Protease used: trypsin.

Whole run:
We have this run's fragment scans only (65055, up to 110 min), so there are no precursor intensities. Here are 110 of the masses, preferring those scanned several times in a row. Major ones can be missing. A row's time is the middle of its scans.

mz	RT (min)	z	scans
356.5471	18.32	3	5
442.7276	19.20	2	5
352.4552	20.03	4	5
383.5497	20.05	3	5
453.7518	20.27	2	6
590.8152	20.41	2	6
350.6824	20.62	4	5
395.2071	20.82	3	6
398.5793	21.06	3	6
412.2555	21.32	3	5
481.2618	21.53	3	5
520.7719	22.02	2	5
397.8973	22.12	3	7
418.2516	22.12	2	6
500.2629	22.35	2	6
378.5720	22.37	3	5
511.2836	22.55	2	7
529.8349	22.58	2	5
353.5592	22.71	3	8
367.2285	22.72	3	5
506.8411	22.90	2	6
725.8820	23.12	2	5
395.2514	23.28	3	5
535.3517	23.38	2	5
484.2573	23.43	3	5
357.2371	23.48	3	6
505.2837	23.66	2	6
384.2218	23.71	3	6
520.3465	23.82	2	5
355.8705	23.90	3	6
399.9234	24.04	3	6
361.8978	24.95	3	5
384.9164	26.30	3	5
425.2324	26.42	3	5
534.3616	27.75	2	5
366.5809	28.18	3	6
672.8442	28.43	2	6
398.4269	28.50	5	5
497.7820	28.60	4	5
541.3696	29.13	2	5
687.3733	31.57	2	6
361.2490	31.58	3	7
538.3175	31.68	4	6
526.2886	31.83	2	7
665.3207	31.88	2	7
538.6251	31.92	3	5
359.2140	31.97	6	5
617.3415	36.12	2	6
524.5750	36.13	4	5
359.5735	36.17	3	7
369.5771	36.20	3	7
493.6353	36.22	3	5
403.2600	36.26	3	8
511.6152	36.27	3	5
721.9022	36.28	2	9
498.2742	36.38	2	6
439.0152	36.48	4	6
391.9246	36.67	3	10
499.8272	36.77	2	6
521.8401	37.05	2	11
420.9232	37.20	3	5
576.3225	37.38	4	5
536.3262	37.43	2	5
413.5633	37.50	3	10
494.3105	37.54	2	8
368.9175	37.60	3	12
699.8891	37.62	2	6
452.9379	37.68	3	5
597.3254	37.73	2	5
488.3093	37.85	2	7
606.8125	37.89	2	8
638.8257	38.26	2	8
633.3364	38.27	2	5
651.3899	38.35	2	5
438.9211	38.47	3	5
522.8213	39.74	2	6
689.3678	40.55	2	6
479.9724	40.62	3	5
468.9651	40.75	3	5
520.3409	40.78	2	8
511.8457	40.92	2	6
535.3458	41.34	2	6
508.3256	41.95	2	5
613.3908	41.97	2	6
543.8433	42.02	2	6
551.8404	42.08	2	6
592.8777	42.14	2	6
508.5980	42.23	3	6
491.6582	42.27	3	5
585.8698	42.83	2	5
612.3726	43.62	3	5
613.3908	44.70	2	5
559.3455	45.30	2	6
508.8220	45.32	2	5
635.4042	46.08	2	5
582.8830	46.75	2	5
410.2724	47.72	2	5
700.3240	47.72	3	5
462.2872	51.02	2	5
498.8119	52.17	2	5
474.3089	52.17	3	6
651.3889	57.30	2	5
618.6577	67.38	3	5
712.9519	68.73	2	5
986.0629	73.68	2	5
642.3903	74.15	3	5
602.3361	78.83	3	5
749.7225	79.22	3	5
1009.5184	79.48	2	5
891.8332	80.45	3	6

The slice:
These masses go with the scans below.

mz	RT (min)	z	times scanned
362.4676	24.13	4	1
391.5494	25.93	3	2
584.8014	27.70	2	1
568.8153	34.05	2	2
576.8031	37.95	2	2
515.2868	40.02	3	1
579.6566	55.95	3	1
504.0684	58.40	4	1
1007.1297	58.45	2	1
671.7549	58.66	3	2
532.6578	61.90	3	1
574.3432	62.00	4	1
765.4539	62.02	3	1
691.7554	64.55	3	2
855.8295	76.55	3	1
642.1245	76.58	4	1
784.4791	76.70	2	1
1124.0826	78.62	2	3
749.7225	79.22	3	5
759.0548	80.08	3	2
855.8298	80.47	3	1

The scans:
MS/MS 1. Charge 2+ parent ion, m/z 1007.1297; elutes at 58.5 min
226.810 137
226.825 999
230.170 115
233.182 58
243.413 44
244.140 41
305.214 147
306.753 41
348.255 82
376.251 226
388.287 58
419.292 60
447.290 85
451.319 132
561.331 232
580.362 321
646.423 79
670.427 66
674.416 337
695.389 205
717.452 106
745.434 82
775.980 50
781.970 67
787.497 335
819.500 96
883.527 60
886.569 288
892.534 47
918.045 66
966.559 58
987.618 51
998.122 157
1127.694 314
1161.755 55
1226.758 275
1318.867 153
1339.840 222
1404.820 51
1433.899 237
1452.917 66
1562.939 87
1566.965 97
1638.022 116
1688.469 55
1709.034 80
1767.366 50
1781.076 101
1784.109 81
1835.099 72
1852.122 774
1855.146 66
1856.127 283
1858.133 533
Peptide: (+304.21)-AANIIVK(+304.21)DEK(+304.21)
P(correct): 0.99
Assignments:
226.810 137 n/a
226.825 999 n/a
230.170 115 n/a
233.182 58 n/a
243.413 44 n/a
244.140 41 n/a
305.214 147 tag ion
306.753 41 n/a
348.255 82 a1
376.251 226 b1
388.287 58 n/a
419.292 60 a2
447.290 85 b2
451.319 132 y1
561.331 232 b3
580.362 321 y2
646.423 79 a4
670.427 66 y6++
674.416 337 b4
695.389 205 y3
717.452 106 b8++
745.434 82 n/a
775.980 50 n/a
781.970 67 b9++
787.497 335 b5
819.500 96 y9++
883.527 60 n/a
886.569 288 b6
892.534 47 n/a
918.045 66 n/a
966.559 58 n/a
987.618 51 n/a
998.122 157 p-H2O++
1127.694 314 y4
1161.755 55 n/a
1226.758 275 y5
1318.867 153 b7
1339.840 222 y6
1404.820 51 n/a
1433.899 237 b8
1452.917 66 y7
1562.939 87 b9
1566.965 97 y8
1638.022 116 y9
1688.469 55 n/a
1709.034 80 n/a
1767.366 50 n/a
1781.076 101 n/a
1784.109 81 n/a
1835.099 72 n/a
1852.122 774 n/a
1855.146 66 n/a
1856.127 283 n/a
1858.133 533 n/a

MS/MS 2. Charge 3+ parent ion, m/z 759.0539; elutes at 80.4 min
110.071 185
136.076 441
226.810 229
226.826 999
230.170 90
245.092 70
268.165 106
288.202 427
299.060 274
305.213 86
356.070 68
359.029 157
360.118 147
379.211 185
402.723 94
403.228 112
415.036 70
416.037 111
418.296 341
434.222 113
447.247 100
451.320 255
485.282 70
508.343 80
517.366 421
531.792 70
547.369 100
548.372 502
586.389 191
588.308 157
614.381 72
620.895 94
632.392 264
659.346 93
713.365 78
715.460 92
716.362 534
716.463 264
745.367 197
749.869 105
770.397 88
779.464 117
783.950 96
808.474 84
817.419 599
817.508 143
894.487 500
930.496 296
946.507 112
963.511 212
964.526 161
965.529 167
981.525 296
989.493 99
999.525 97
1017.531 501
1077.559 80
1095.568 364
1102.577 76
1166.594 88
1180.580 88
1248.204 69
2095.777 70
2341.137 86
Peptide: (+304.21)-LVS(+27.99)FDSNYSLTGANADIR
P(correct): 0.90
Assignments:
110.071 185 n/a
136.076 441 immonium Y
226.810 229 n/a
226.826 999 n/a
230.170 90 n/a
245.092 70 n/a
268.165 106 n/a
288.202 427 y2
299.060 274 n/a
305.213 86 tag ion
356.070 68 n/a
359.029 157 n/a
360.118 147 n/a
379.211 185 n/a
402.723 94 n/a
403.228 112 y3
415.036 70 n/a
416.037 111 n/a
418.296 341 b1
434.222 113 n/a
447.247 100 n/a
451.320 255 n/a
485.282 70 n/a
508.343 80 n/a
517.366 421 b2
531.792 70 n/a
547.369 100 n/a
548.372 502 n/a
586.389 191 n/a
588.308 157 y5
614.381 72 b3-H2O
620.895 94 n/a
632.392 264 b3
659.346 93 y6
713.365 78 n/a
715.460 92 n/a
716.362 534 y7
716.463 264 n/a
745.367 197 n/a
749.869 105 n/a
770.397 88 n/a
779.464 117 b4
783.950 96 n/a
808.474 84 n/a
817.419 599 y8
817.508 143 n/a
894.487 500 b5
930.496 296 y9
946.507 112 n/a
963.511 212 b6-H2O
964.526 161 n/a
965.529 167 n/a
981.525 296 b6
989.493 99 n/a
999.525 97 y10-H2O
1017.531 501 y10
1077.559 80 b7-H2O
1095.568 364 b7
1102.577 76 n/a
1166.594 88 n/a
1180.580 88 y11
1248.204 69 n/a
2095.777 70 n/a
2341.137 86 n/a

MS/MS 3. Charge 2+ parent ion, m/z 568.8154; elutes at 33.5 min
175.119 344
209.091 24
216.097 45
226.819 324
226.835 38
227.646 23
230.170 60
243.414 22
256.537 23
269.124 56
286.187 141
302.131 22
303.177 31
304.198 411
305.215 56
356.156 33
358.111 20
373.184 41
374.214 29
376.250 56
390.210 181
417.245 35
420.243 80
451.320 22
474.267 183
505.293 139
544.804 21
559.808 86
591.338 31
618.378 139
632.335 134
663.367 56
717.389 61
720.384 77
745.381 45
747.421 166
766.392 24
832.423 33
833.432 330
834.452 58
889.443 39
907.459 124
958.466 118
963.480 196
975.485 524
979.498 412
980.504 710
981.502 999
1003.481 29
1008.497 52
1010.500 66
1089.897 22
Peptide: (+304.21)-AELESQR
P(correct): 0.99
Assignments:
175.119 344 y1
209.091 24 n/a
216.097 45 n/a
226.819 324 n/a
226.835 38 n/a
227.646 23 n/a
230.170 60 n/a
243.414 22 n/a
256.537 23 n/a
269.124 56 n/a
286.187 141 n/a
302.131 22 n/a
303.177 31 y2
304.198 411 n/a
305.215 56 tag ion
356.156 33 n/a
358.111 20 n/a
373.184 41 y3-NH3
374.214 29 n/a
376.250 56 b1
390.210 181 y3
417.245 35 n/a
420.243 80 n/a
451.320 22 n/a
474.267 183 n/a
505.293 139 b2
544.804 21 n/a
559.808 86 p-H2O++
591.338 31 n/a
618.378 139 b3
632.335 134 y5
663.367 56 n/a
717.389 61 n/a
720.384 77 n/a
745.381 45 n/a
747.421 166 b4
766.392 24 n/a
832.423 33 n/a
833.432 330 n/a
834.452 58 b5
889.443 39 n/a
907.459 124 n/a
958.466 118 n/a
963.480 196 n/a
975.485 524 n/a
979.498 412 n/a
980.504 710 n/a
981.502 999 n/a
1003.481 29 n/a
1008.497 52 n/a
1010.500 66 n/a
1089.897 22 n/a

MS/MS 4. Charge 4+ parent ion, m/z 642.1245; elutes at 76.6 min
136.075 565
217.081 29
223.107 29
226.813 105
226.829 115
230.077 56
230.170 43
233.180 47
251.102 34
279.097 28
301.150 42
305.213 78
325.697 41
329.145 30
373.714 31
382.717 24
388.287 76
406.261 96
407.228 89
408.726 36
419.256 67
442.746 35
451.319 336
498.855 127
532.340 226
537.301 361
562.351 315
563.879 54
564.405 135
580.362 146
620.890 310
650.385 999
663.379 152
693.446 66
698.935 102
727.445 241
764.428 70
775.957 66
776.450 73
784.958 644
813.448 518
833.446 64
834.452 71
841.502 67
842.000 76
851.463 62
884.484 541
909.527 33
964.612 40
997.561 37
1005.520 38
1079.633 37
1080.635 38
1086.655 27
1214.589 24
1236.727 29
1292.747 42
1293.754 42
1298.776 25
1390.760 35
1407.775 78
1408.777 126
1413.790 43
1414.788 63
Peptide: (+304.21)-TMLYAIN(+0.98)GGVDEK(+304.21)LK(+304.21)
P(correct): 0.99
Assignments:
136.075 565 immonium Y
217.081 29 n/a
223.107 29 n/a
226.813 105 n/a
226.829 115 n/a
230.077 56 N(+0.98)GG internal
230.170 43 n/a
233.180 47 n/a
251.102 34 n/a
279.097 28 n/a
301.150 42 n/a
305.213 78 tag ion
325.697 41 n/a
329.145 30 N(+0.98)GGV internal
373.714 31 n/a
382.717 24 n/a
388.287 76 n/a
406.261 96 b1
407.228 89 n/a
408.726 36 n/a
419.256 67 n/a
442.746 35 n/a
451.319 336 y1
498.855 127 y3++
532.340 226 n/a
537.301 361 b2
562.351 315 EK(+304.21) internal
563.879 54 n/a
564.405 135 y2
580.362 146 n/a
620.890 310 y5++
650.385 999 b3
663.379 152 n/a
693.446 66 n/a
698.935 102 y7++
727.445 241 y8++
764.428 70 n/a
775.957 66 y9-H2O++
776.450 73 y9-NH3++
784.958 644 y9++
813.448 518 b4
833.446 64 n/a
834.452 71 n/a
841.502 67 y10++
842.000 76 y10++ M+1
851.463 62 n/a
884.484 541 b5
909.527 33 n/a
964.612 40 n/a
997.561 37 b6
1005.520 38 n/a
1079.633 37 n/a
1080.635 38 n/a
1086.655 27 n/a
1214.589 24 n/a
1236.727 29 n/a
1292.747 42 n/a
1293.754 42 n/a
1298.776 25 n/a
1390.760 35 n/a
1407.775 78 n/a
1408.777 126 n/a
1413.790 43 n/a
1414.788 63 n/a

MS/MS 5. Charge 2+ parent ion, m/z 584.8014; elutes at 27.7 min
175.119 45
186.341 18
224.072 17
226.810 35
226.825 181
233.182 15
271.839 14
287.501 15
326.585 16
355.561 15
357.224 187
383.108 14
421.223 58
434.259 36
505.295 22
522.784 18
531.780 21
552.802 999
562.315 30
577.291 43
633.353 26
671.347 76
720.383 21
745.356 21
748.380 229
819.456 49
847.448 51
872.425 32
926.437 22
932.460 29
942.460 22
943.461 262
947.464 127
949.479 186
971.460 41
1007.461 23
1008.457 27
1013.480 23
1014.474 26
Peptide: (+304.21)-EAGADVM(+15.99)R
P(correct): 0.99
Assignments:
175.119 45 y1
186.341 18 n/a
224.072 17 n/a
226.810 35 n/a
226.825 181 n/a
233.182 15 n/a
271.839 14 n/a
287.501 15 n/a
326.585 16 n/a
355.561 15 n/a
357.224 187 y3-CH4SO
383.108 14 n/a
421.223 58 y3
434.259 36 b1
505.295 22 b2
522.784 18 n/a
531.780 21 n/a
552.802 999 p-CH4SO++
562.315 30 b3
577.291 43 n/a
633.353 26 b4
671.347 76 y7-CH4SO
720.383 21 a5
745.356 21 n/a
748.380 229 b5
819.456 49 a6
847.448 51 b6
872.425 32 n/a
926.437 22 n/a
932.460 29 n/a
942.460 22 n/a
943.461 262 n/a
947.464 127 n/a
949.479 186 n/a
971.460 41 n/a
1007.461 23 n/a
1008.457 27 n/a
1013.480 23 n/a
1014.474 26 n/a

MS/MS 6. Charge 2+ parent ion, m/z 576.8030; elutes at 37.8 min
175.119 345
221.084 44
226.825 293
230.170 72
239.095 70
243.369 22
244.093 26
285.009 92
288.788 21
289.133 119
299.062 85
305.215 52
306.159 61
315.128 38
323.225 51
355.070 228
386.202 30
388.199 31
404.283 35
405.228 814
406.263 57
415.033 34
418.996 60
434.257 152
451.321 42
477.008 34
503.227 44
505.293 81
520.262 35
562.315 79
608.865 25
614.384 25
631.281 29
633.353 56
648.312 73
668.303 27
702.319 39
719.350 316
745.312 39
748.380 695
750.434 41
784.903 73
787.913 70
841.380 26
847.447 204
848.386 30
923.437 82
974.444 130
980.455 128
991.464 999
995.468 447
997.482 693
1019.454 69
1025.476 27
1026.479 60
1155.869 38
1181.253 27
Compared with scan 5, this peptide measures about 16.00 Da lighter. Shared peaks include that scan's b1, b2, b3, b4, b5, b6 and y1. Shifted by that mass: scan 5's y3 to 405.228.
Peptide: (+304.21)-EAGADVMR
P(correct): 0.99
Assignments:
175.119 345 y1
221.084 44 n/a
226.825 293 n/a
230.170 72 n/a
239.095 70 n/a
243.369 22 n/a
244.093 26 GAD internal
285.009 92 n/a
288.788 21 n/a
289.133 119 y2-NH3
299.062 85 n/a
305.215 52 tag ion
306.159 61 y2
315.128 38 AGAD internal
323.225 51 n/a
355.070 228 n/a
386.202 30 n/a
388.199 31 y3-NH3
404.283 35 n/a
405.228 814 y3
406.263 57 a1
415.033 34 n/a
418.996 60 n/a
434.257 152 b1
451.321 42 n/a
477.008 34 n/a
503.227 44 y4-NH3
505.293 81 b2
520.262 35 n/a
562.315 79 b3
608.865 25 n/a
614.384 25 n/a
631.281 29 y6-NH3
633.353 56 b4
648.312 73 y6
668.303 27 n/a
702.319 39 y7-NH3
719.350 316 y7
745.312 39 n/a
748.380 695 b5
750.434 41 n/a
784.903 73 n/a
787.913 70 n/a
841.380 26 n/a
847.447 204 b6
848.386 30 n/a
923.437 82 n/a
974.444 130 n/a
980.455 128 n/a
991.464 999 n/a
995.468 447 n/a
997.482 693 n/a
1019.454 69 n/a
1025.476 27 n/a
1026.479 60 n/a
1155.869 38 n/a
1181.253 27 n/a

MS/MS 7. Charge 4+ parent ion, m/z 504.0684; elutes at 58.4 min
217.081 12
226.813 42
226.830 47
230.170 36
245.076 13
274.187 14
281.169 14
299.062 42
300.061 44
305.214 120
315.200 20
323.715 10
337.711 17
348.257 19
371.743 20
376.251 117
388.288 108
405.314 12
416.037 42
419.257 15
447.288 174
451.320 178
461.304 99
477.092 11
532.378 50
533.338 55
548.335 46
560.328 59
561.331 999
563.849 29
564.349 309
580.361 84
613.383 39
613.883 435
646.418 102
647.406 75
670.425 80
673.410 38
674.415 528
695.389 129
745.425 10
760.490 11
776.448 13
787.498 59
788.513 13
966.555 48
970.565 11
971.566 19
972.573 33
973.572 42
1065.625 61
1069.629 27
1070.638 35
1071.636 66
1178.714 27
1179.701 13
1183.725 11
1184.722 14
Same neutral mass as scan 1, in a different charge state and at about the same time. The peaks in common include scan 1's b2, b3, b4, b5, y1, y2, y3 and y6++.
Peptide: (+304.21)-AANIIVK(+304.21)DEK(+304.21)
P(correct): 0.99
Assignments:
217.081 12 DE-CO internal
226.813 42 n/a
226.830 47 n/a
230.170 36 n/a
245.076 13 DE internal
274.187 14 n/a
281.169 14 n/a
299.062 42 n/a
300.061 44 n/a
305.214 120 tag ion
315.200 20 n/a
323.715 10 n/a
337.711 17 n/a
348.257 19 a1
371.743 20 n/a
376.251 117 b1
388.288 108 n/a
405.314 12 n/a
416.037 42 n/a
419.257 15 n/a
447.288 174 b2
451.320 178 y1
461.304 99 n/a
477.092 11 n/a
532.378 50 VK(+304.21) internal
533.338 55 a3
548.335 46 K(+304.21)D internal
560.328 59 n/a
561.331 999 b3
563.849 29 n/a
564.349 309 y4++
580.361 84 y2
613.383 39 n/a
613.883 435 y5++
646.418 102 a4
647.406 75 VK(+304.21)D internal
670.425 80 y6++
673.410 38 n/a
674.415 528 b4
695.389 129 y3
745.425 10 n/a
760.490 11 IVK(+304.21)D internal
776.448 13 VK(+304.21)DE internal
787.498 59 b5
788.513 13 n/a
966.555 48 n/a
970.565 11 n/a
971.566 19 n/a
972.573 33 n/a
973.572 42 n/a
1065.625 61 n/a
1069.629 27 n/a
1070.638 35 n/a
1071.636 66 n/a
1178.714 27 n/a
1179.701 13 n/a
1183.725 11 n/a
1184.722 14 n/a

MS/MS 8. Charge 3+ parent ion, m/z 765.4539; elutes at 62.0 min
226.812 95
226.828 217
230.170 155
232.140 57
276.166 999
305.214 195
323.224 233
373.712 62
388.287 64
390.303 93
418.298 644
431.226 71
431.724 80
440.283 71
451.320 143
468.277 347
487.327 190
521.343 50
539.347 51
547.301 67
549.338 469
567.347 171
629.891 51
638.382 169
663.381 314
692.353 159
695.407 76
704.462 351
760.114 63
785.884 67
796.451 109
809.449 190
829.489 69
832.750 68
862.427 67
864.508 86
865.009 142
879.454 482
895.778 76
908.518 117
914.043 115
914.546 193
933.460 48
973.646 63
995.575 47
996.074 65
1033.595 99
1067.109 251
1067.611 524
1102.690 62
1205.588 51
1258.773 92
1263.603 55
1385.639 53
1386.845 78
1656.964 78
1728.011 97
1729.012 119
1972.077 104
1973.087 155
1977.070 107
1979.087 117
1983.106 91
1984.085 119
Peptide: (+304.21)-YVAGNVQGVELRPGVK(+304.21)
P(correct): 0.99
Assignments:
226.812 95 n/a
226.828 217 n/a
230.170 155 n/a
232.140 57 n/a
276.166 999 n/a
305.214 195 tag ion
323.224 233 n/a
373.712 62 n/a
388.287 64 n/a
390.303 93 n/a
418.298 644 n/a
431.226 71 n/a
431.724 80 n/a
440.283 71 a1
451.320 143 y1
468.277 347 b1
487.327 190 y6++
521.343 50 n/a
539.347 51 a2
547.301 67 n/a
549.338 469 b2-H2O
567.347 171 b2
629.891 51 y9++
638.382 169 b3
663.381 314 n/a
692.353 159 n/a
695.407 76 b4
704.462 351 y4
760.114 63 n/a
785.884 67 n/a
796.451 109 n/a
809.449 190 b5
829.489 69 n/a
832.750 68 n/a
862.427 67 n/a
864.508 86 y14++
865.009 142 y14++ M+1
879.454 482 n/a
895.778 76 n/a
908.518 117 b6
914.043 115 y15++
914.546 193 y15++ M+1
933.460 48 n/a
973.646 63 y6
995.575 47 n/a
996.074 65 n/a
1033.595 99 n/a
1067.109 251 n/a
1067.611 524 n/a
1102.690 62 y7
1205.588 51 n/a
1258.773 92 y9
1263.603 55 n/a
1385.639 53 n/a
1386.845 78 y10
1656.964 78 y13
1728.011 97 y14
1729.012 119 y14 M+1
1972.077 104 n/a
1973.087 155 n/a
1977.070 107 n/a
1979.087 117 n/a
1983.106 91 n/a
1984.085 119 n/a

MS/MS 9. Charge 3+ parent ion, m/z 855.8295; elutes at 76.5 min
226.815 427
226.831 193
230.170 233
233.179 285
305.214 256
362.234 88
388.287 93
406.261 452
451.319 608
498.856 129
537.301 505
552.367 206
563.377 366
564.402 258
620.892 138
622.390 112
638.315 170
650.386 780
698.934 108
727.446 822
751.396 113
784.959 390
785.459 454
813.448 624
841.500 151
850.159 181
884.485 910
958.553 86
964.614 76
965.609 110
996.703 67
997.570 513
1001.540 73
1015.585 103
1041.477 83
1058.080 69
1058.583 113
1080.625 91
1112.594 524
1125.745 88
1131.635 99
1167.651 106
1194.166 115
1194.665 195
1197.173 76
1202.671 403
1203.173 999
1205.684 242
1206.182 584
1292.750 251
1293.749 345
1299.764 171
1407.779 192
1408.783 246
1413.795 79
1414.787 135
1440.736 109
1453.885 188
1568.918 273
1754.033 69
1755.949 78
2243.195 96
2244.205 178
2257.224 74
The same neutral mass as scan 4, at another charge and at about the same time. The peaks in common include that scan's y1, y2, y3++, y5++, y7++, y8++, y9++ and y10++.
Peptide: (+304.21)-TMLYAIN(+0.98)GGVDEK(+304.21)LK(+304.21)
P(correct): 0.99
Assignments:
226.815 427 n/a
226.831 193 n/a
230.170 233 n/a
233.179 285 n/a
305.214 256 tag ion
362.234 88 n/a
388.287 93 n/a
406.261 452 b1
451.319 608 y1
498.856 129 y3++
537.301 505 b2
552.367 206 n/a
563.377 366 y4++
564.402 258 y2
620.892 138 y5++
622.390 112 a3
638.315 170 n/a
650.386 780 b3
698.934 108 y7++
727.446 822 y8++
751.396 113 n/a
784.959 390 y9++
785.459 454 a4
813.448 624 b4
841.500 151 y10++
850.159 181 p-NH3+++
884.485 910 b5
958.553 86 y12++
964.614 76 n/a
965.609 110 n/a
996.703 67 y3
997.570 513 b6
1001.540 73 b13++
1015.585 103 n/a
1041.477 83 n/a
1058.080 69 b14++
1058.583 113 b14++ M+1
1080.625 91 n/a
1112.594 524 b7
1125.745 88 y4
1131.635 99 n/a
1167.651 106 n/a
1194.166 115 n/a
1194.665 195 n/a
1197.173 76 n/a
1202.671 403 n/a
1203.173 999 n/a
1205.684 242 n/a
1206.182 584 n/a
1292.750 251 n/a
1293.749 345 n/a
1299.764 171 n/a
1407.779 192 n/a
1408.783 246 n/a
1413.795 79 n/a
1414.787 135 n/a
1440.736 109 b11
1453.885 188 y8
1568.918 273 y9
1754.033 69 n/a
1755.949 78 n/a
2243.195 96 n/a
2244.205 178 n/a
2257.224 74 n/a

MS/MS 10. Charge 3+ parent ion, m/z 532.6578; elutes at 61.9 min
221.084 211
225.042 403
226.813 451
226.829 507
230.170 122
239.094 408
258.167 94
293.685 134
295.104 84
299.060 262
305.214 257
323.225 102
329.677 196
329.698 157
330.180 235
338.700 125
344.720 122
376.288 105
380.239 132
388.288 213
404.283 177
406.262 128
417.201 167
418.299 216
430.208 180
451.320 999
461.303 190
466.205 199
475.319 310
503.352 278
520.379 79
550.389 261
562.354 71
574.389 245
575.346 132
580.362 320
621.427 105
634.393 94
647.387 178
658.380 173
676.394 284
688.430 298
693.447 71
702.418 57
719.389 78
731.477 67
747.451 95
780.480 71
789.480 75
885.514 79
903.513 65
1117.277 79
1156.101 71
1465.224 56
Peptide: (+304.21)-IGVNAGSLEK(+304.21)
P(correct): 0.99
Assignments:
221.084 211 n/a
225.042 403 n/a
226.813 451 n/a
226.829 507 n/a
230.170 122 n/a
239.094 408 n/a
258.167 94 n/a
293.685 134 n/a
295.104 84 n/a
299.060 262 n/a
305.214 257 tag ion
323.225 102 n/a
329.677 196 n/a
329.698 157 n/a
330.180 235 n/a
338.700 125 n/a
344.720 122 n/a
376.288 105 n/a
380.239 132 n/a
388.288 213 n/a
404.283 177 n/a
406.262 128 n/a
417.201 167 n/a
418.299 216 b1
430.208 180 n/a
451.320 999 y1
461.303 190 n/a
466.205 199 n/a
475.319 310 b2
503.352 278 n/a
520.379 79 n/a
550.389 261 n/a
562.354 71 y2-H2O
574.389 245 b3
575.346 132 n/a
580.362 320 y2
621.427 105 n/a
634.393 94 n/a
647.387 178 n/a
658.380 173 n/a
676.394 284 n/a
688.430 298 b4
693.447 71 y3
702.418 57 n/a
719.389 78 n/a
731.477 67 n/a
747.451 95 n/a
780.480 71 y4
789.480 75 n/a
885.514 79 b7-H2O
903.513 65 b7
1117.277 79 n/a
1156.101 71 n/a
1465.224 56 n/a

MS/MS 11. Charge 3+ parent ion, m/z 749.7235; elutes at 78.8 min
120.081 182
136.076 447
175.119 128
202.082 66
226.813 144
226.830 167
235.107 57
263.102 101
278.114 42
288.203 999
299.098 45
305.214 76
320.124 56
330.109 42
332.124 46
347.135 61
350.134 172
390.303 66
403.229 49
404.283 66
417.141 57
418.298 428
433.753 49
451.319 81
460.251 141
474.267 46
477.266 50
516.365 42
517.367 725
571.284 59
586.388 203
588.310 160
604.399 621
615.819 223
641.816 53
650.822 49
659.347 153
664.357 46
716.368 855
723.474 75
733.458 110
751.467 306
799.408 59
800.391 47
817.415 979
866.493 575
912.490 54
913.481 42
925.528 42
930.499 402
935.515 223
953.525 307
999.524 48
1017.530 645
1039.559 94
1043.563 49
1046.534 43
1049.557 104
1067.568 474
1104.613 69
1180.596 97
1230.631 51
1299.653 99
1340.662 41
Compared with scan 2, the neutral mass is about 27.99 Da lighter. Recurring here: scan 2's y3, y5, y6, y7, y8, y9, y10 and y11. Shifted by that mass: scan 2's b3 to 604.399, b4 to 751.467, b5 to 866.493, b6 to 953.525, b7 to 1067.568.
Peptide: (+304.21)-LVSFDSNYSLTGANADIR
P(correct): 0.99
Assignments:
120.081 182 immonium F
136.076 447 immonium Y
175.119 128 y1
202.082 66 SN internal
226.813 144 n/a
226.830 167 n/a
235.107 57 SF internal
263.102 101 FD internal
278.114 42 NY internal
288.203 999 y2
299.098 45 n/a
305.214 76 tag ion
320.124 56 n/a
330.109 42 n/a
332.124 46 SFD-H2O internal
347.135 61 n/a
350.134 172 SFD internal
390.303 66 a1
403.229 49 y3
404.283 66 n/a
417.141 57 n/a
418.298 428 b1
433.753 49 n/a
451.319 81 n/a
460.251 141 n/a
474.267 46 y4
477.266 50 n/a
516.365 42 n/a
517.367 725 b2
571.284 59 y5-NH3
586.388 203 b3-H2O
588.310 160 y5
604.399 621 b3
615.819 223 n/a
641.816 53 n/a
650.822 49 n/a
659.347 153 y6
664.357 46 n/a
716.368 855 y7
723.474 75 a4
733.458 110 b4-H2O
751.467 306 b4
799.408 59 y8-H2O
800.391 47 y8-NH3
817.415 979 y8
866.493 575 b5
912.490 54 y9-H2O
913.481 42 y9-NH3
925.528 42 a6
930.499 402 y9
935.515 223 b6-H2O
953.525 307 b6
999.524 48 y10-H2O
1017.530 645 y10
1039.559 94 n/a
1043.563 49 n/a
1046.534 43 n/a
1049.557 104 b7-H2O
1067.568 474 b7
1104.613 69 n/a
1180.596 97 y11
1230.631 51 b8
1299.653 99 b9-H2O
1340.662 41 n/a

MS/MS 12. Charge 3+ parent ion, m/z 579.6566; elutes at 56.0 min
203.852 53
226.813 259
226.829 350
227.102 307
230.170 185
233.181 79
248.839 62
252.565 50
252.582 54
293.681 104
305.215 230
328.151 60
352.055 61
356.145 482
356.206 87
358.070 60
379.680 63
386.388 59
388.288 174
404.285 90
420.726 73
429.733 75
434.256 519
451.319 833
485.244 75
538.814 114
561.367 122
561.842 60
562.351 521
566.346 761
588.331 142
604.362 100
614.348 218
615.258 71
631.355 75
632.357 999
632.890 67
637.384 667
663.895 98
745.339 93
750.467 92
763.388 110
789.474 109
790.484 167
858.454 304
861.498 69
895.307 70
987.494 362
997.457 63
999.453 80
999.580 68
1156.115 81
Peptide: (+304.21)-EPTPEEIADK(+304.21)
P(correct): 0.99
Assignments:
203.852 53 n/a
226.813 259 n/a
226.829 350 n/a
227.102 307 PE internal
230.170 185 n/a
233.181 79 n/a
248.839 62 n/a
252.565 50 n/a
252.582 54 n/a
293.681 104 n/a
305.215 230 tag ion
328.151 60 TPE internal
352.055 61 n/a
356.145 482 PEE internal
356.206 87 n/a
358.070 60 n/a
379.680 63 n/a
386.388 59 n/a
388.288 174 n/a
404.285 90 n/a
420.726 73 n/a
429.733 75 n/a
434.256 519 b1
451.319 833 y1
485.244 75 n/a
538.814 114 n/a
561.367 122 n/a
561.842 60 n/a
562.351 521 n/a
566.346 761 y2
588.331 142 n/a
604.362 100 a3
614.348 218 b3-H2O
615.258 71 n/a
631.355 75 n/a
632.357 999 b3
632.890 67 n/a
637.384 667 y3
663.895 98 n/a
745.339 93 n/a
750.467 92 y4
763.388 110 n/a
789.474 109 n/a
790.484 167 n/a
858.454 304 b5
861.498 69 y5-H2O
895.307 70 n/a
987.494 362 b6
997.457 63 n/a
999.453 80 n/a
999.580 68 n/a
1156.115 81 n/a

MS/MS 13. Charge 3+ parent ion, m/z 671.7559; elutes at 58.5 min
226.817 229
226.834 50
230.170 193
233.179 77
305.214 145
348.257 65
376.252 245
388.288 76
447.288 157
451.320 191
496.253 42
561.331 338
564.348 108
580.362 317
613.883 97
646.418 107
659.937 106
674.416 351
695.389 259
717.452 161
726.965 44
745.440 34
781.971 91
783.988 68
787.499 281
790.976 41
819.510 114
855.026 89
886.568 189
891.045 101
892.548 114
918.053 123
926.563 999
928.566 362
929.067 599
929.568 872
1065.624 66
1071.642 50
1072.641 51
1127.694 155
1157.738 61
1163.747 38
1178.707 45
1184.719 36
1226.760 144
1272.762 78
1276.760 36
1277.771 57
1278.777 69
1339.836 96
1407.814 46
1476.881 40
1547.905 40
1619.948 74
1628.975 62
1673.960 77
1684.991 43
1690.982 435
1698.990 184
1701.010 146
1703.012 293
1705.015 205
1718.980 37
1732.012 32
Same neutral mass as scan 1, at another charge and at about the same time. Shared peaks include scan 1's b9++, y1, y2, y3, y4, y5, y6 and y9++.
Peptide: (+304.21)-AANIIVK(+304.21)DEK(+304.21)
P(correct): 0.99
Assignments:
226.817 229 n/a
226.834 50 n/a
230.170 193 n/a
233.179 77 n/a
305.214 145 tag ion
348.257 65 a1
376.252 245 b1
388.288 76 n/a
447.288 157 b2
451.320 191 y1
496.253 42 n/a
561.331 338 b3
564.348 108 y4++
580.362 317 y2
613.883 97 y5++
646.418 107 a4
659.937 106 b7++
674.416 351 b4
695.389 259 y3
717.452 161 b8++
726.965 44 y7++
745.440 34 n/a
781.971 91 b9++
783.988 68 y8++
787.499 281 b5
790.976 41 n/a
819.510 114 y9++
855.026 89 n/a
886.568 189 b6
891.045 101 n/a
892.548 114 n/a
918.053 123 n/a
926.563 999 n/a
928.566 362 n/a
929.067 599 n/a
929.568 872 n/a
1065.624 66 n/a
1071.642 50 n/a
1072.641 51 n/a
1127.694 155 y4
1157.738 61 n/a
1163.747 38 n/a
1178.707 45 n/a
1184.719 36 n/a
1226.760 144 y5
1272.762 78 n/a
1276.760 36 n/a
1277.771 57 n/a
1278.777 69 n/a
1339.836 96 y6
1407.814 46 n/a
1476.881 40 n/a
1547.905 40 n/a
1619.948 74 n/a
1628.975 62 n/a
1673.960 77 n/a
1684.991 43 n/a
1690.982 435 n/a
1698.990 184 n/a
1701.010 146 n/a
1703.012 293 n/a
1705.015 205 n/a
1718.980 37 n/a
1732.012 32 n/a

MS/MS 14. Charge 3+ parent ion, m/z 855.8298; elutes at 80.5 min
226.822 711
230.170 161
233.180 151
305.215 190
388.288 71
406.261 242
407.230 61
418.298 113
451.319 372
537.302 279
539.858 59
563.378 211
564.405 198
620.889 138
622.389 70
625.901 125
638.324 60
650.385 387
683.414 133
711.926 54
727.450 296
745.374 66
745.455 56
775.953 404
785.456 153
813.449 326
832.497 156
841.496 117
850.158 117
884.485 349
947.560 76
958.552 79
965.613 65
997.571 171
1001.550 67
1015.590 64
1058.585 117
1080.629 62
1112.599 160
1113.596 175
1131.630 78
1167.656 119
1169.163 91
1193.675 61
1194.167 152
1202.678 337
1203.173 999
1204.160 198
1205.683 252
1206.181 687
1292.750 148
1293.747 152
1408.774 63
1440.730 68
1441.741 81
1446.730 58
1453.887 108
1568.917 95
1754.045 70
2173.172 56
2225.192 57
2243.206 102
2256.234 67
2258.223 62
Same precursor as scan 9, but 4 min later. Recurring here: scan 9's y2, y4++, y5++, y8, y8++, y9, y10++ and y12++.
Peptide: (+304.21)-TMLYAIN(+0.98)GGVDEK(+304.21)LK(+304.21)
P(correct): 0.99
Assignments:
226.822 711 n/a
230.170 161 n/a
233.180 151 n/a
305.215 190 tag ion
388.288 71 n/a
406.261 242 b1
407.230 61 n/a
418.298 113 n/a
451.319 372 y1
537.302 279 b2
539.858 59 n/a
563.378 211 y4++
564.405 198 y2
620.889 138 y5++
622.389 70 a3
625.901 125 n/a
638.324 60 n/a
650.385 387 b3
683.414 133 n/a
711.926 54 n/a
727.450 296 y8++
745.374 66 n/a
745.455 56 n/a
775.953 404 y9-H2O++
785.456 153 a4
813.449 326 b4
832.497 156 y10-H2O++
841.496 117 y10++
850.158 117 p-NH3+++
884.485 349 b5
947.560 76 n/a
958.552 79 y12++
965.613 65 n/a
997.571 171 b6
1001.550 67 b13++
1015.590 64 n/a
1058.585 117 n/a
1080.629 62 n/a
1112.599 160 b7
1113.596 175 b7 M+1
1131.630 78 n/a
1167.656 119 n/a
1169.163 91 n/a
1193.675 61 n/a
1194.167 152 n/a
1202.678 337 n/a
1203.173 999 n/a
1204.160 198 n/a
1205.683 252 n/a
1206.181 687 n/a
1292.750 148 n/a
1293.747 152 n/a
1408.774 63 n/a
1440.730 68 b11
1441.741 81 b11 M+1
1446.730 58 n/a
1453.887 108 y8
1568.917 95 y9
1754.045 70 n/a
2173.172 56 n/a
2225.192 57 n/a
2243.206 102 n/a
2256.234 67 n/a
2258.223 62 n/a

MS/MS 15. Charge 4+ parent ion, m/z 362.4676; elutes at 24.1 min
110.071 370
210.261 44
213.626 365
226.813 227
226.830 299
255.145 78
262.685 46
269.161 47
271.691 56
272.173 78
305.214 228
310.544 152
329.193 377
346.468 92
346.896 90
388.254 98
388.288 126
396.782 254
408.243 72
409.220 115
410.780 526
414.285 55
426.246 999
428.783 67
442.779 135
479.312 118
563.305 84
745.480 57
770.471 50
Peptide: (+304.21)-M(+15.99)K(+304.21)HPGPR
P(correct): 0.99
Assignments:
110.071 370 immonium H
210.261 44 n/a
213.626 365 y4++
226.813 227 n/a
226.830 299 n/a
255.145 78 y2-NH3
262.685 46 n/a
269.161 47 n/a
271.691 56 n/a
272.173 78 y2
305.214 228 tag ion
310.544 152 n/a
329.193 377 y3
346.468 92 p-CH4SO++++
346.896 90 n/a
388.254 98 n/a
388.288 126 n/a
396.782 254 n/a
408.243 72 n/a
409.220 115 y4-NH3
410.780 526 n/a
414.285 55 n/a
426.246 999 y4
428.783 67 n/a
442.779 135 b2++
479.312 118 n/a
563.305 84 y5
745.480 57 n/a
770.471 50 n/a

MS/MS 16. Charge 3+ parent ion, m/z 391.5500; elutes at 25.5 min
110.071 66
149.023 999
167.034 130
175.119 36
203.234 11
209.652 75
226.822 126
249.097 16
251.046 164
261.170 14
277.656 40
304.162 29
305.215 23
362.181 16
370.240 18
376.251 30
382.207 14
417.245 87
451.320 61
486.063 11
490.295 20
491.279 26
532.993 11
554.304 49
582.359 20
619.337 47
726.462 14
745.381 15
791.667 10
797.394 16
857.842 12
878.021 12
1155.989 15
Peptide: (+304.21)-AN(+0.98)QHLER
P(correct): 0.70
Lower-ranked matches: (+304.21)-ANQ(+0.98)HLER, probability 0.30
The site of the modification is ambiguous.
Assignments under the best match:
110.071 66 immonium H
149.023 999 n/a
167.034 130 n/a
175.119 36 y1
203.234 11 n/a
209.652 75 n/a
226.822 126 n/a
249.097 16 n/a
251.046 164 n/a
261.170 14 n/a
277.656 40 y4++
304.162 29 y2
305.215 23 tag ion
362.181 16 n/a
370.240 18 n/a
376.251 30 b1
382.207 14 n/a
417.245 87 y3
451.320 61 n/a
486.063 11 n/a
490.295 20 n/a
491.279 26 b2
532.993 11 n/a
554.304 49 y4
582.359 20 n/a
619.337 47 b3
726.462 14 n/a
745.381 15 n/a
791.667 10 n/a
797.394 16 y6
857.842 12 n/a
878.021 12 n/a
1155.989 15 n/a

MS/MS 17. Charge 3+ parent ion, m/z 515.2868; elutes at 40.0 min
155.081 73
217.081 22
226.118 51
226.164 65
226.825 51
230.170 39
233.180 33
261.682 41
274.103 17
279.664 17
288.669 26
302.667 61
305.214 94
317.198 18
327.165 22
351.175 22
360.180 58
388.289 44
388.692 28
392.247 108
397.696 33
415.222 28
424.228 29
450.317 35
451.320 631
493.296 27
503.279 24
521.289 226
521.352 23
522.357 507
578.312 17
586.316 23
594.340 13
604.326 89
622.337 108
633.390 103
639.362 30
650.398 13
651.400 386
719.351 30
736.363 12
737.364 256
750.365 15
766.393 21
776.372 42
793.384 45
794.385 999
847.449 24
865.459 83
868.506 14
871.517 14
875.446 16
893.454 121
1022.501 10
Peptide: (+304.21)-SETDGVEAK(+304.21)
P(correct): 0.99
Assignments:
155.081 73 n/a
217.081 22 TD internal
226.118 51 n/a
226.164 65 y1++
226.825 51 n/a
230.170 39 n/a
233.180 33 n/a
261.682 41 y2++
274.103 17 TDG internal
279.664 17 n/a
288.669 26 n/a
302.667 61 n/a
305.214 94 tag ion
317.198 18 y3-H2O++
327.165 22 n/a
351.175 22 n/a
360.180 58 n/a
388.289 44 n/a
388.692 28 n/a
392.247 108 b1
397.696 33 n/a
415.222 28 n/a
424.228 29 n/a
450.317 35 n/a
451.320 631 y1
493.296 27 a2
503.279 24 b2-H2O
521.289 226 b2
521.352 23 n/a
522.357 507 y2
578.312 17 n/a
586.316 23 n/a
594.340 13 a3
604.326 89 b3-H2O
622.337 108 b3
633.390 103 y3-H2O
639.362 30 n/a
650.398 13 n/a
651.400 386 y3
719.351 30 b4-H2O
736.363 12 n/a
737.364 256 b4
750.365 15 n/a
766.393 21 a5
776.372 42 b5-H2O
793.384 45 n/a
794.385 999 b5
847.449 24 n/a
865.459 83 a6
868.506 14 n/a
871.517 14 n/a
875.446 16 b6-H2O
893.454 121 b6
1022.501 10 b7

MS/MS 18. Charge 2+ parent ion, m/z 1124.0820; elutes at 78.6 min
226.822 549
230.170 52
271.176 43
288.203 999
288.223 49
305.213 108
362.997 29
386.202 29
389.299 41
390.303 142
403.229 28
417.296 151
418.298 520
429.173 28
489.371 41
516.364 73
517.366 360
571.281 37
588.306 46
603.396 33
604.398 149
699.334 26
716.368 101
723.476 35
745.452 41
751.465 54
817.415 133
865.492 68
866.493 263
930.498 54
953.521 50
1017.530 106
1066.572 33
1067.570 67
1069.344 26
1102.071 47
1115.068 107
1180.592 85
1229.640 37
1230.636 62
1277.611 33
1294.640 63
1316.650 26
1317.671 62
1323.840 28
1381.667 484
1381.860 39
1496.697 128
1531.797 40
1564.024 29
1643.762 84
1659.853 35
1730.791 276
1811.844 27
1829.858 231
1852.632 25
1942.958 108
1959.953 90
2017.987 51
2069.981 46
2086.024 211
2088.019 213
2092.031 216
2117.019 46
The same neutral mass as scan 11, in a different charge state and at about the same time. The peaks in common include that scan's y2, y3, y5, y7, y8, y9, y10 and y11.
Peptide: (+304.21)-LVSFDSNYSLTGANADIR
P(correct): 0.99
Assignments:
226.822 549 n/a
230.170 52 n/a
271.176 43 y2-NH3
288.203 999 y2
288.223 49 n/a
305.213 108 tag ion
362.997 29 n/a
386.202 29 y3-NH3
389.299 41 n/a
390.303 142 a1
403.229 28 y3
417.296 151 n/a
418.298 520 b1
429.173 28 n/a
489.371 41 a2
516.364 73 n/a
517.366 360 b2
571.281 37 y5-NH3
588.306 46 y5
603.396 33 n/a
604.398 149 b3
699.334 26 y7-NH3
716.368 101 y7
723.476 35 a4
745.452 41 n/a
751.465 54 b4
817.415 133 y8
865.492 68 n/a
866.493 263 b5
930.498 54 y9
953.521 50 b6
1017.530 106 y10
1066.572 33 n/a
1067.570 67 b7
1069.344 26 n/a
1102.071 47 n/a
1115.068 107 p-H2O++
1180.592 85 y11
1229.640 37 n/a
1230.636 62 b8
1277.611 33 y12-NH3
1294.640 63 y12
1316.650 26 n/a
1317.671 62 b9
1323.840 28 n/a
1381.667 484 y13
1381.860 39 n/a
1496.697 128 y14
1531.797 40 b11
1564.024 29 n/a
1643.762 84 y15
1659.853 35 b13
1730.791 276 y16
1811.844 27 y17-H2O
1829.858 231 y17
1852.632 25 n/a
1942.958 108 n/a
1959.953 90 b16
2017.987 51 n/a
2069.981 46 n/a
2086.024 211 n/a
2088.019 213 n/a
2092.031 216 n/a
2117.019 46 n/a

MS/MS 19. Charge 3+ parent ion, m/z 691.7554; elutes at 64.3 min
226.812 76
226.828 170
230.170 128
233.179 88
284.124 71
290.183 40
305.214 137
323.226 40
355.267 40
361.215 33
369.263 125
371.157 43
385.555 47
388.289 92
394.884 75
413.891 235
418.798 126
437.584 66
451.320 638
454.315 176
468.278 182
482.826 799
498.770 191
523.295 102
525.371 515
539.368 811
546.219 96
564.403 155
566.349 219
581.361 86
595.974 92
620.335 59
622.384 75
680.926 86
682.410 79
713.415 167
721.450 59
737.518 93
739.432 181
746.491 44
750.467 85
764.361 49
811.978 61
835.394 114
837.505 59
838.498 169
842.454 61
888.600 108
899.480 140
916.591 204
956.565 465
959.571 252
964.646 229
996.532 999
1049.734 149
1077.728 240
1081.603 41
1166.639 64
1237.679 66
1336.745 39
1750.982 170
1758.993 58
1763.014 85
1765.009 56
Peptide: (+304.21)-K(+304.21)VAGIPGEFDK(+304.21)
P(correct): 0.99
Assignments:
226.812 76 n/a
226.828 170 n/a
230.170 128 n/a
233.179 88 n/a
284.124 71 PGE internal
290.183 40 n/a
305.214 137 tag ion
323.226 40 n/a
355.267 40 n/a
361.215 33 n/a
369.263 125 b1++
371.157 43 n/a
385.555 47 n/a
388.289 92 n/a
394.884 75 n/a
413.891 235 n/a
418.798 126 b2++
437.584 66 n/a
451.320 638 y1
454.315 176 b3++
468.278 182 n/a
482.826 799 b4++
498.770 191 y6++
523.295 102 n/a
525.371 515 n/a
539.368 811 b5++
546.219 96 PGEFD internal
564.403 155 n/a
566.349 219 y2
581.361 86 n/a
595.974 92 n/a
620.335 59 n/a
622.384 75 n/a
680.926 86 b8++
682.410 79 n/a
713.415 167 y3
721.450 59 n/a
737.518 93 b1
739.432 181 n/a
746.491 44 n/a
750.467 85 n/a
764.361 49 n/a
811.978 61 b10++
835.394 114 n/a
837.505 59 n/a
838.498 169 n/a
842.454 61 y4
888.600 108 n/a
899.480 140 y5
916.591 204 n/a
956.565 465 n/a
959.571 252 n/a
964.646 229 b4
996.532 999 y6
1049.734 149 a5
1077.728 240 b5
1081.603 41 n/a
1166.639 64 y8
1237.679 66 y9
1336.745 39 y10
1750.982 170 n/a
1758.993 58 n/a
1763.014 85 n/a
1765.009 56 n/a
Another precursor seems to contribute: (+304.21)-YLTGVNQGPSGELK(+304.21) (3+, m/z 691.06): y2 564.403, b2 581.361, b3 682.410, b4 739.432, y4 750.467, y5 837.505, b5 838.498

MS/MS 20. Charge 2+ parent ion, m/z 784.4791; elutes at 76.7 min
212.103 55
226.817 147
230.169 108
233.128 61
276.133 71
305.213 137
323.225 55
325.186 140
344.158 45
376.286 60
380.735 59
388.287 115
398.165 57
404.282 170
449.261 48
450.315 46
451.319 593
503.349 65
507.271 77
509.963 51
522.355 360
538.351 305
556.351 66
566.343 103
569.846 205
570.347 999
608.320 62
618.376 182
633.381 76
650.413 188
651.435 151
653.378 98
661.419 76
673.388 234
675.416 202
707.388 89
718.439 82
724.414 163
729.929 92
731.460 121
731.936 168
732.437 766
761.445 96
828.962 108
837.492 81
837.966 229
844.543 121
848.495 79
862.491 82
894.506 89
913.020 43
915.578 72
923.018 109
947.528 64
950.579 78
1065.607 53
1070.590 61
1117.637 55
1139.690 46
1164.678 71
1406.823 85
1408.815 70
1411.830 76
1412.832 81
Peptide: (+304.21)-VVDLIASDK(+304.21)
P(correct): 0.99
Assignments:
212.103 55 n/a
226.817 147 n/a
230.169 108 n/a
233.128 61 n/a
276.133 71 n/a
305.213 137 tag ion
323.225 55 n/a
325.186 140 n/a
344.158 45 n/a
376.286 60 a1
380.735 59 n/a
388.287 115 n/a
398.165 57 n/a
404.282 170 b1
449.261 48 n/a
450.315 46 n/a
451.319 593 y1
503.349 65 b2
507.271 77 n/a
509.963 51 n/a
522.355 360 n/a
538.351 305 n/a
556.351 66 n/a
566.343 103 y2
569.846 205 n/a
570.347 999 n/a
608.320 62 n/a
618.376 182 b3
633.381 76 n/a
650.413 188 n/a
651.435 151 n/a
653.378 98 y3
661.419 76 n/a
673.388 234 n/a
675.416 202 n/a
707.388 89 y4-NH3
718.439 82 n/a
724.414 163 y4
729.929 92 n/a
731.460 121 b4
731.936 168 n/a
732.437 766 n/a
761.445 96 n/a
828.962 108 n/a
837.492 81 y5
837.966 229 n/a
844.543 121 b5
848.495 79 n/a
862.491 82 n/a
894.506 89 n/a
913.020 43 n/a
915.578 72 b6
923.018 109 n/a
947.528 64 n/a
950.579 78 y6
1065.607 53 y7
1070.590 61 n/a
1117.637 55 b8
1139.690 46 n/a
1164.678 71 y8
1406.823 85 n/a
1408.815 70 n/a
1411.830 76 n/a
1412.832 81 n/a

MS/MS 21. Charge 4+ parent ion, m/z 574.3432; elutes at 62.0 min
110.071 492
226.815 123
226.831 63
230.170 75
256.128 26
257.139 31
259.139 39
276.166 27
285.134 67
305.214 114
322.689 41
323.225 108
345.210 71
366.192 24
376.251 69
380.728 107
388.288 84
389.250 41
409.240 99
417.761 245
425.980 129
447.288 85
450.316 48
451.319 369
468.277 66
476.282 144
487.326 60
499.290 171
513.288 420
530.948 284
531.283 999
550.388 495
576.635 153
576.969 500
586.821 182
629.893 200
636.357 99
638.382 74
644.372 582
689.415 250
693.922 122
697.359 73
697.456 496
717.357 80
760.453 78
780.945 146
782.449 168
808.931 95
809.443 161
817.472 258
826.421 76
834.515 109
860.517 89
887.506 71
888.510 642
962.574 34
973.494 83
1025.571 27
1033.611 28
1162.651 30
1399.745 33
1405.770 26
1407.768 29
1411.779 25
Same neutral mass as scan 8, in a different charge state and at about the same time. Shared peaks include that scan's b1, b3, b5, y1, y6++ and y9++.
Peptide: (+304.21)-YVAGNVQGVELRPGVK(+304.21)
P(correct): 0.99
Assignments:
110.071 492 n/a
226.815 123 n/a
226.831 63 n/a
230.170 75 n/a
256.128 26 n/a
257.139 31 n/a
259.139 39 n/a
276.166 27 n/a
285.134 67 n/a
305.214 114 tag ion
322.689 41 n/a
323.225 108 n/a
345.210 71 n/a
366.192 24 n/a
376.251 69 n/a
380.728 107 n/a
388.288 84 n/a
389.250 41 n/a
409.240 99 n/a
417.761 245 n/a
425.980 129 n/a
447.288 85 n/a
450.316 48 n/a
451.319 369 y1
468.277 66 b1
476.282 144 n/a
487.326 60 y6++
499.290 171 n/a
513.288 420 n/a
530.948 284 n/a
531.283 999 n/a
550.388 495 y2
576.635 153 n/a
576.969 500 n/a
586.821 182 n/a
629.893 200 y9++
636.357 99 n/a
638.382 74 b3
644.372 582 n/a
689.415 250 n/a
693.922 122 y10++
697.359 73 n/a
697.456 496 n/a
717.357 80 n/a
760.453 78 n/a
780.945 146 n/a
782.449 168 n/a
808.931 95 n/a
809.443 161 b5
817.472 258 n/a
826.421 76 n/a
834.515 109 n/a
860.517 89 n/a
887.506 71 n/a
888.510 642 n/a
962.574 34 n/a
973.494 83 n/a
1025.571 27 n/a
1033.611 28 n/a
1162.651 30 n/a
1399.745 33 n/a
1405.770 26 n/a
1407.768 29 n/a
1411.779 25 n/a

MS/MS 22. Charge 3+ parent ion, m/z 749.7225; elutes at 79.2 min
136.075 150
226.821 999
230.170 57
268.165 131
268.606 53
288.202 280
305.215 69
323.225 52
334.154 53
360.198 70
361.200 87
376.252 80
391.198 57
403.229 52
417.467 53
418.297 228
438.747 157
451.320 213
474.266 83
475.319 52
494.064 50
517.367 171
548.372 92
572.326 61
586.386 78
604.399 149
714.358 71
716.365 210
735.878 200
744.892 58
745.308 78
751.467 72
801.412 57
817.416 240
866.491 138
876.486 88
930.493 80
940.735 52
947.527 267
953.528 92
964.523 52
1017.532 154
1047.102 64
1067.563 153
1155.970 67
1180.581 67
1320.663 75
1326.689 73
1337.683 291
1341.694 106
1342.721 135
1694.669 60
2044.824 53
The same precursor as scan 11 and at about the same time. The peaks in common include that scan's y2, y3, y4, y7, y8, y9, y10 and y11.
Peptide: (+304.21)-LVSFDSNYSLTGANADIR
P(correct): 0.99
Assignments:
136.075 150 immonium Y
226.821 999 n/a
230.170 57 n/a
268.165 131 n/a
268.606 53 n/a
288.202 280 y2
305.215 69 tag ion
323.225 52 n/a
334.154 53 n/a
360.198 70 n/a
361.200 87 n/a
376.252 80 n/a
391.198 57 n/a
403.229 52 y3
417.467 53 n/a
418.297 228 b1
438.747 157 n/a
451.320 213 n/a
474.266 83 y4
475.319 52 n/a
494.064 50 n/a
517.367 171 b2
548.372 92 n/a
572.326 61 n/a
586.386 78 b3-H2O
604.399 149 b3
714.358 71 n/a
716.365 210 y7
735.878 200 n/a
744.892 58 n/a
745.308 78 n/a
751.467 72 b4
801.412 57 n/a
817.416 240 y8
866.491 138 b5
876.486 88 n/a
930.493 80 y9
940.735 52 n/a
947.527 267 n/a
953.528 92 b6
964.523 52 n/a
1017.532 154 y10
1047.102 64 n/a
1067.563 153 b7
1155.970 67 n/a
1180.581 67 y11
1320.663 75 n/a
1326.689 73 n/a
1337.683 291 n/a
1341.694 106 n/a
1342.721 135 n/a
1694.669 60 n/a
2044.824 53 n/a

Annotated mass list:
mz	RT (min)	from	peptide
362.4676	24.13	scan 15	(+304.21)-M(+15.99)K(+304.21)HPGPR
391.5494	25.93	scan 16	(+304.21)-AN(+0.98)QHLER (site uncertain)
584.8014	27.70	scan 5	(+304.21)-EAGADVM(+15.99)R
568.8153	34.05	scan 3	(+304.21)-AELESQR
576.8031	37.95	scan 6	(+304.21)-EAGADVMR
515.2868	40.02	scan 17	(+304.21)-SETDGVEAK(+304.21)
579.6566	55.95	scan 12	(+304.21)-EPTPEEIADK(+304.21)
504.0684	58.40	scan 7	(+304.21)-AANIIVK(+304.21)DEK(+304.21)
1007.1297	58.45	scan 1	(+304.21)-AANIIVK(+304.21)DEK(+304.21)
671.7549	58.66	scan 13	(+304.21)-AANIIVK(+304.21)DEK(+304.21)
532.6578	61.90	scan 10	(+304.21)-IGVNAGSLEK(+304.21)
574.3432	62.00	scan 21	(+304.21)-YVAGNVQGVELRPGVK(+304.21)
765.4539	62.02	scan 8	(+304.21)-YVAGNVQGVELRPGVK(+304.21)
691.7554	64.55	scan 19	(+304.21)-K(+304.21)VAGIPGEFDK(+304.21)
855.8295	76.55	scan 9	(+304.21)-TMLYAIN(+0.98)GGVDEK(+304.21)LK(+304.21)
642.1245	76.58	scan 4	(+304.21)-TMLYAIN(+0.98)GGVDEK(+304.21)LK(+304.21)
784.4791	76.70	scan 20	(+304.21)-VVDLIASDK(+304.21)
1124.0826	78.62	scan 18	(+304.21)-LVSFDSNYSLTGANADIR
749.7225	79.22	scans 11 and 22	(+304.21)-LVSFDSNYSLTGANADIR
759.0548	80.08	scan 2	(+304.21)-LVS(+27.99)FDSNYSLTGANADIR
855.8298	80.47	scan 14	(+304.21)-TMLYAIN(+0.98)GGVDEK(+304.21)LK(+304.21)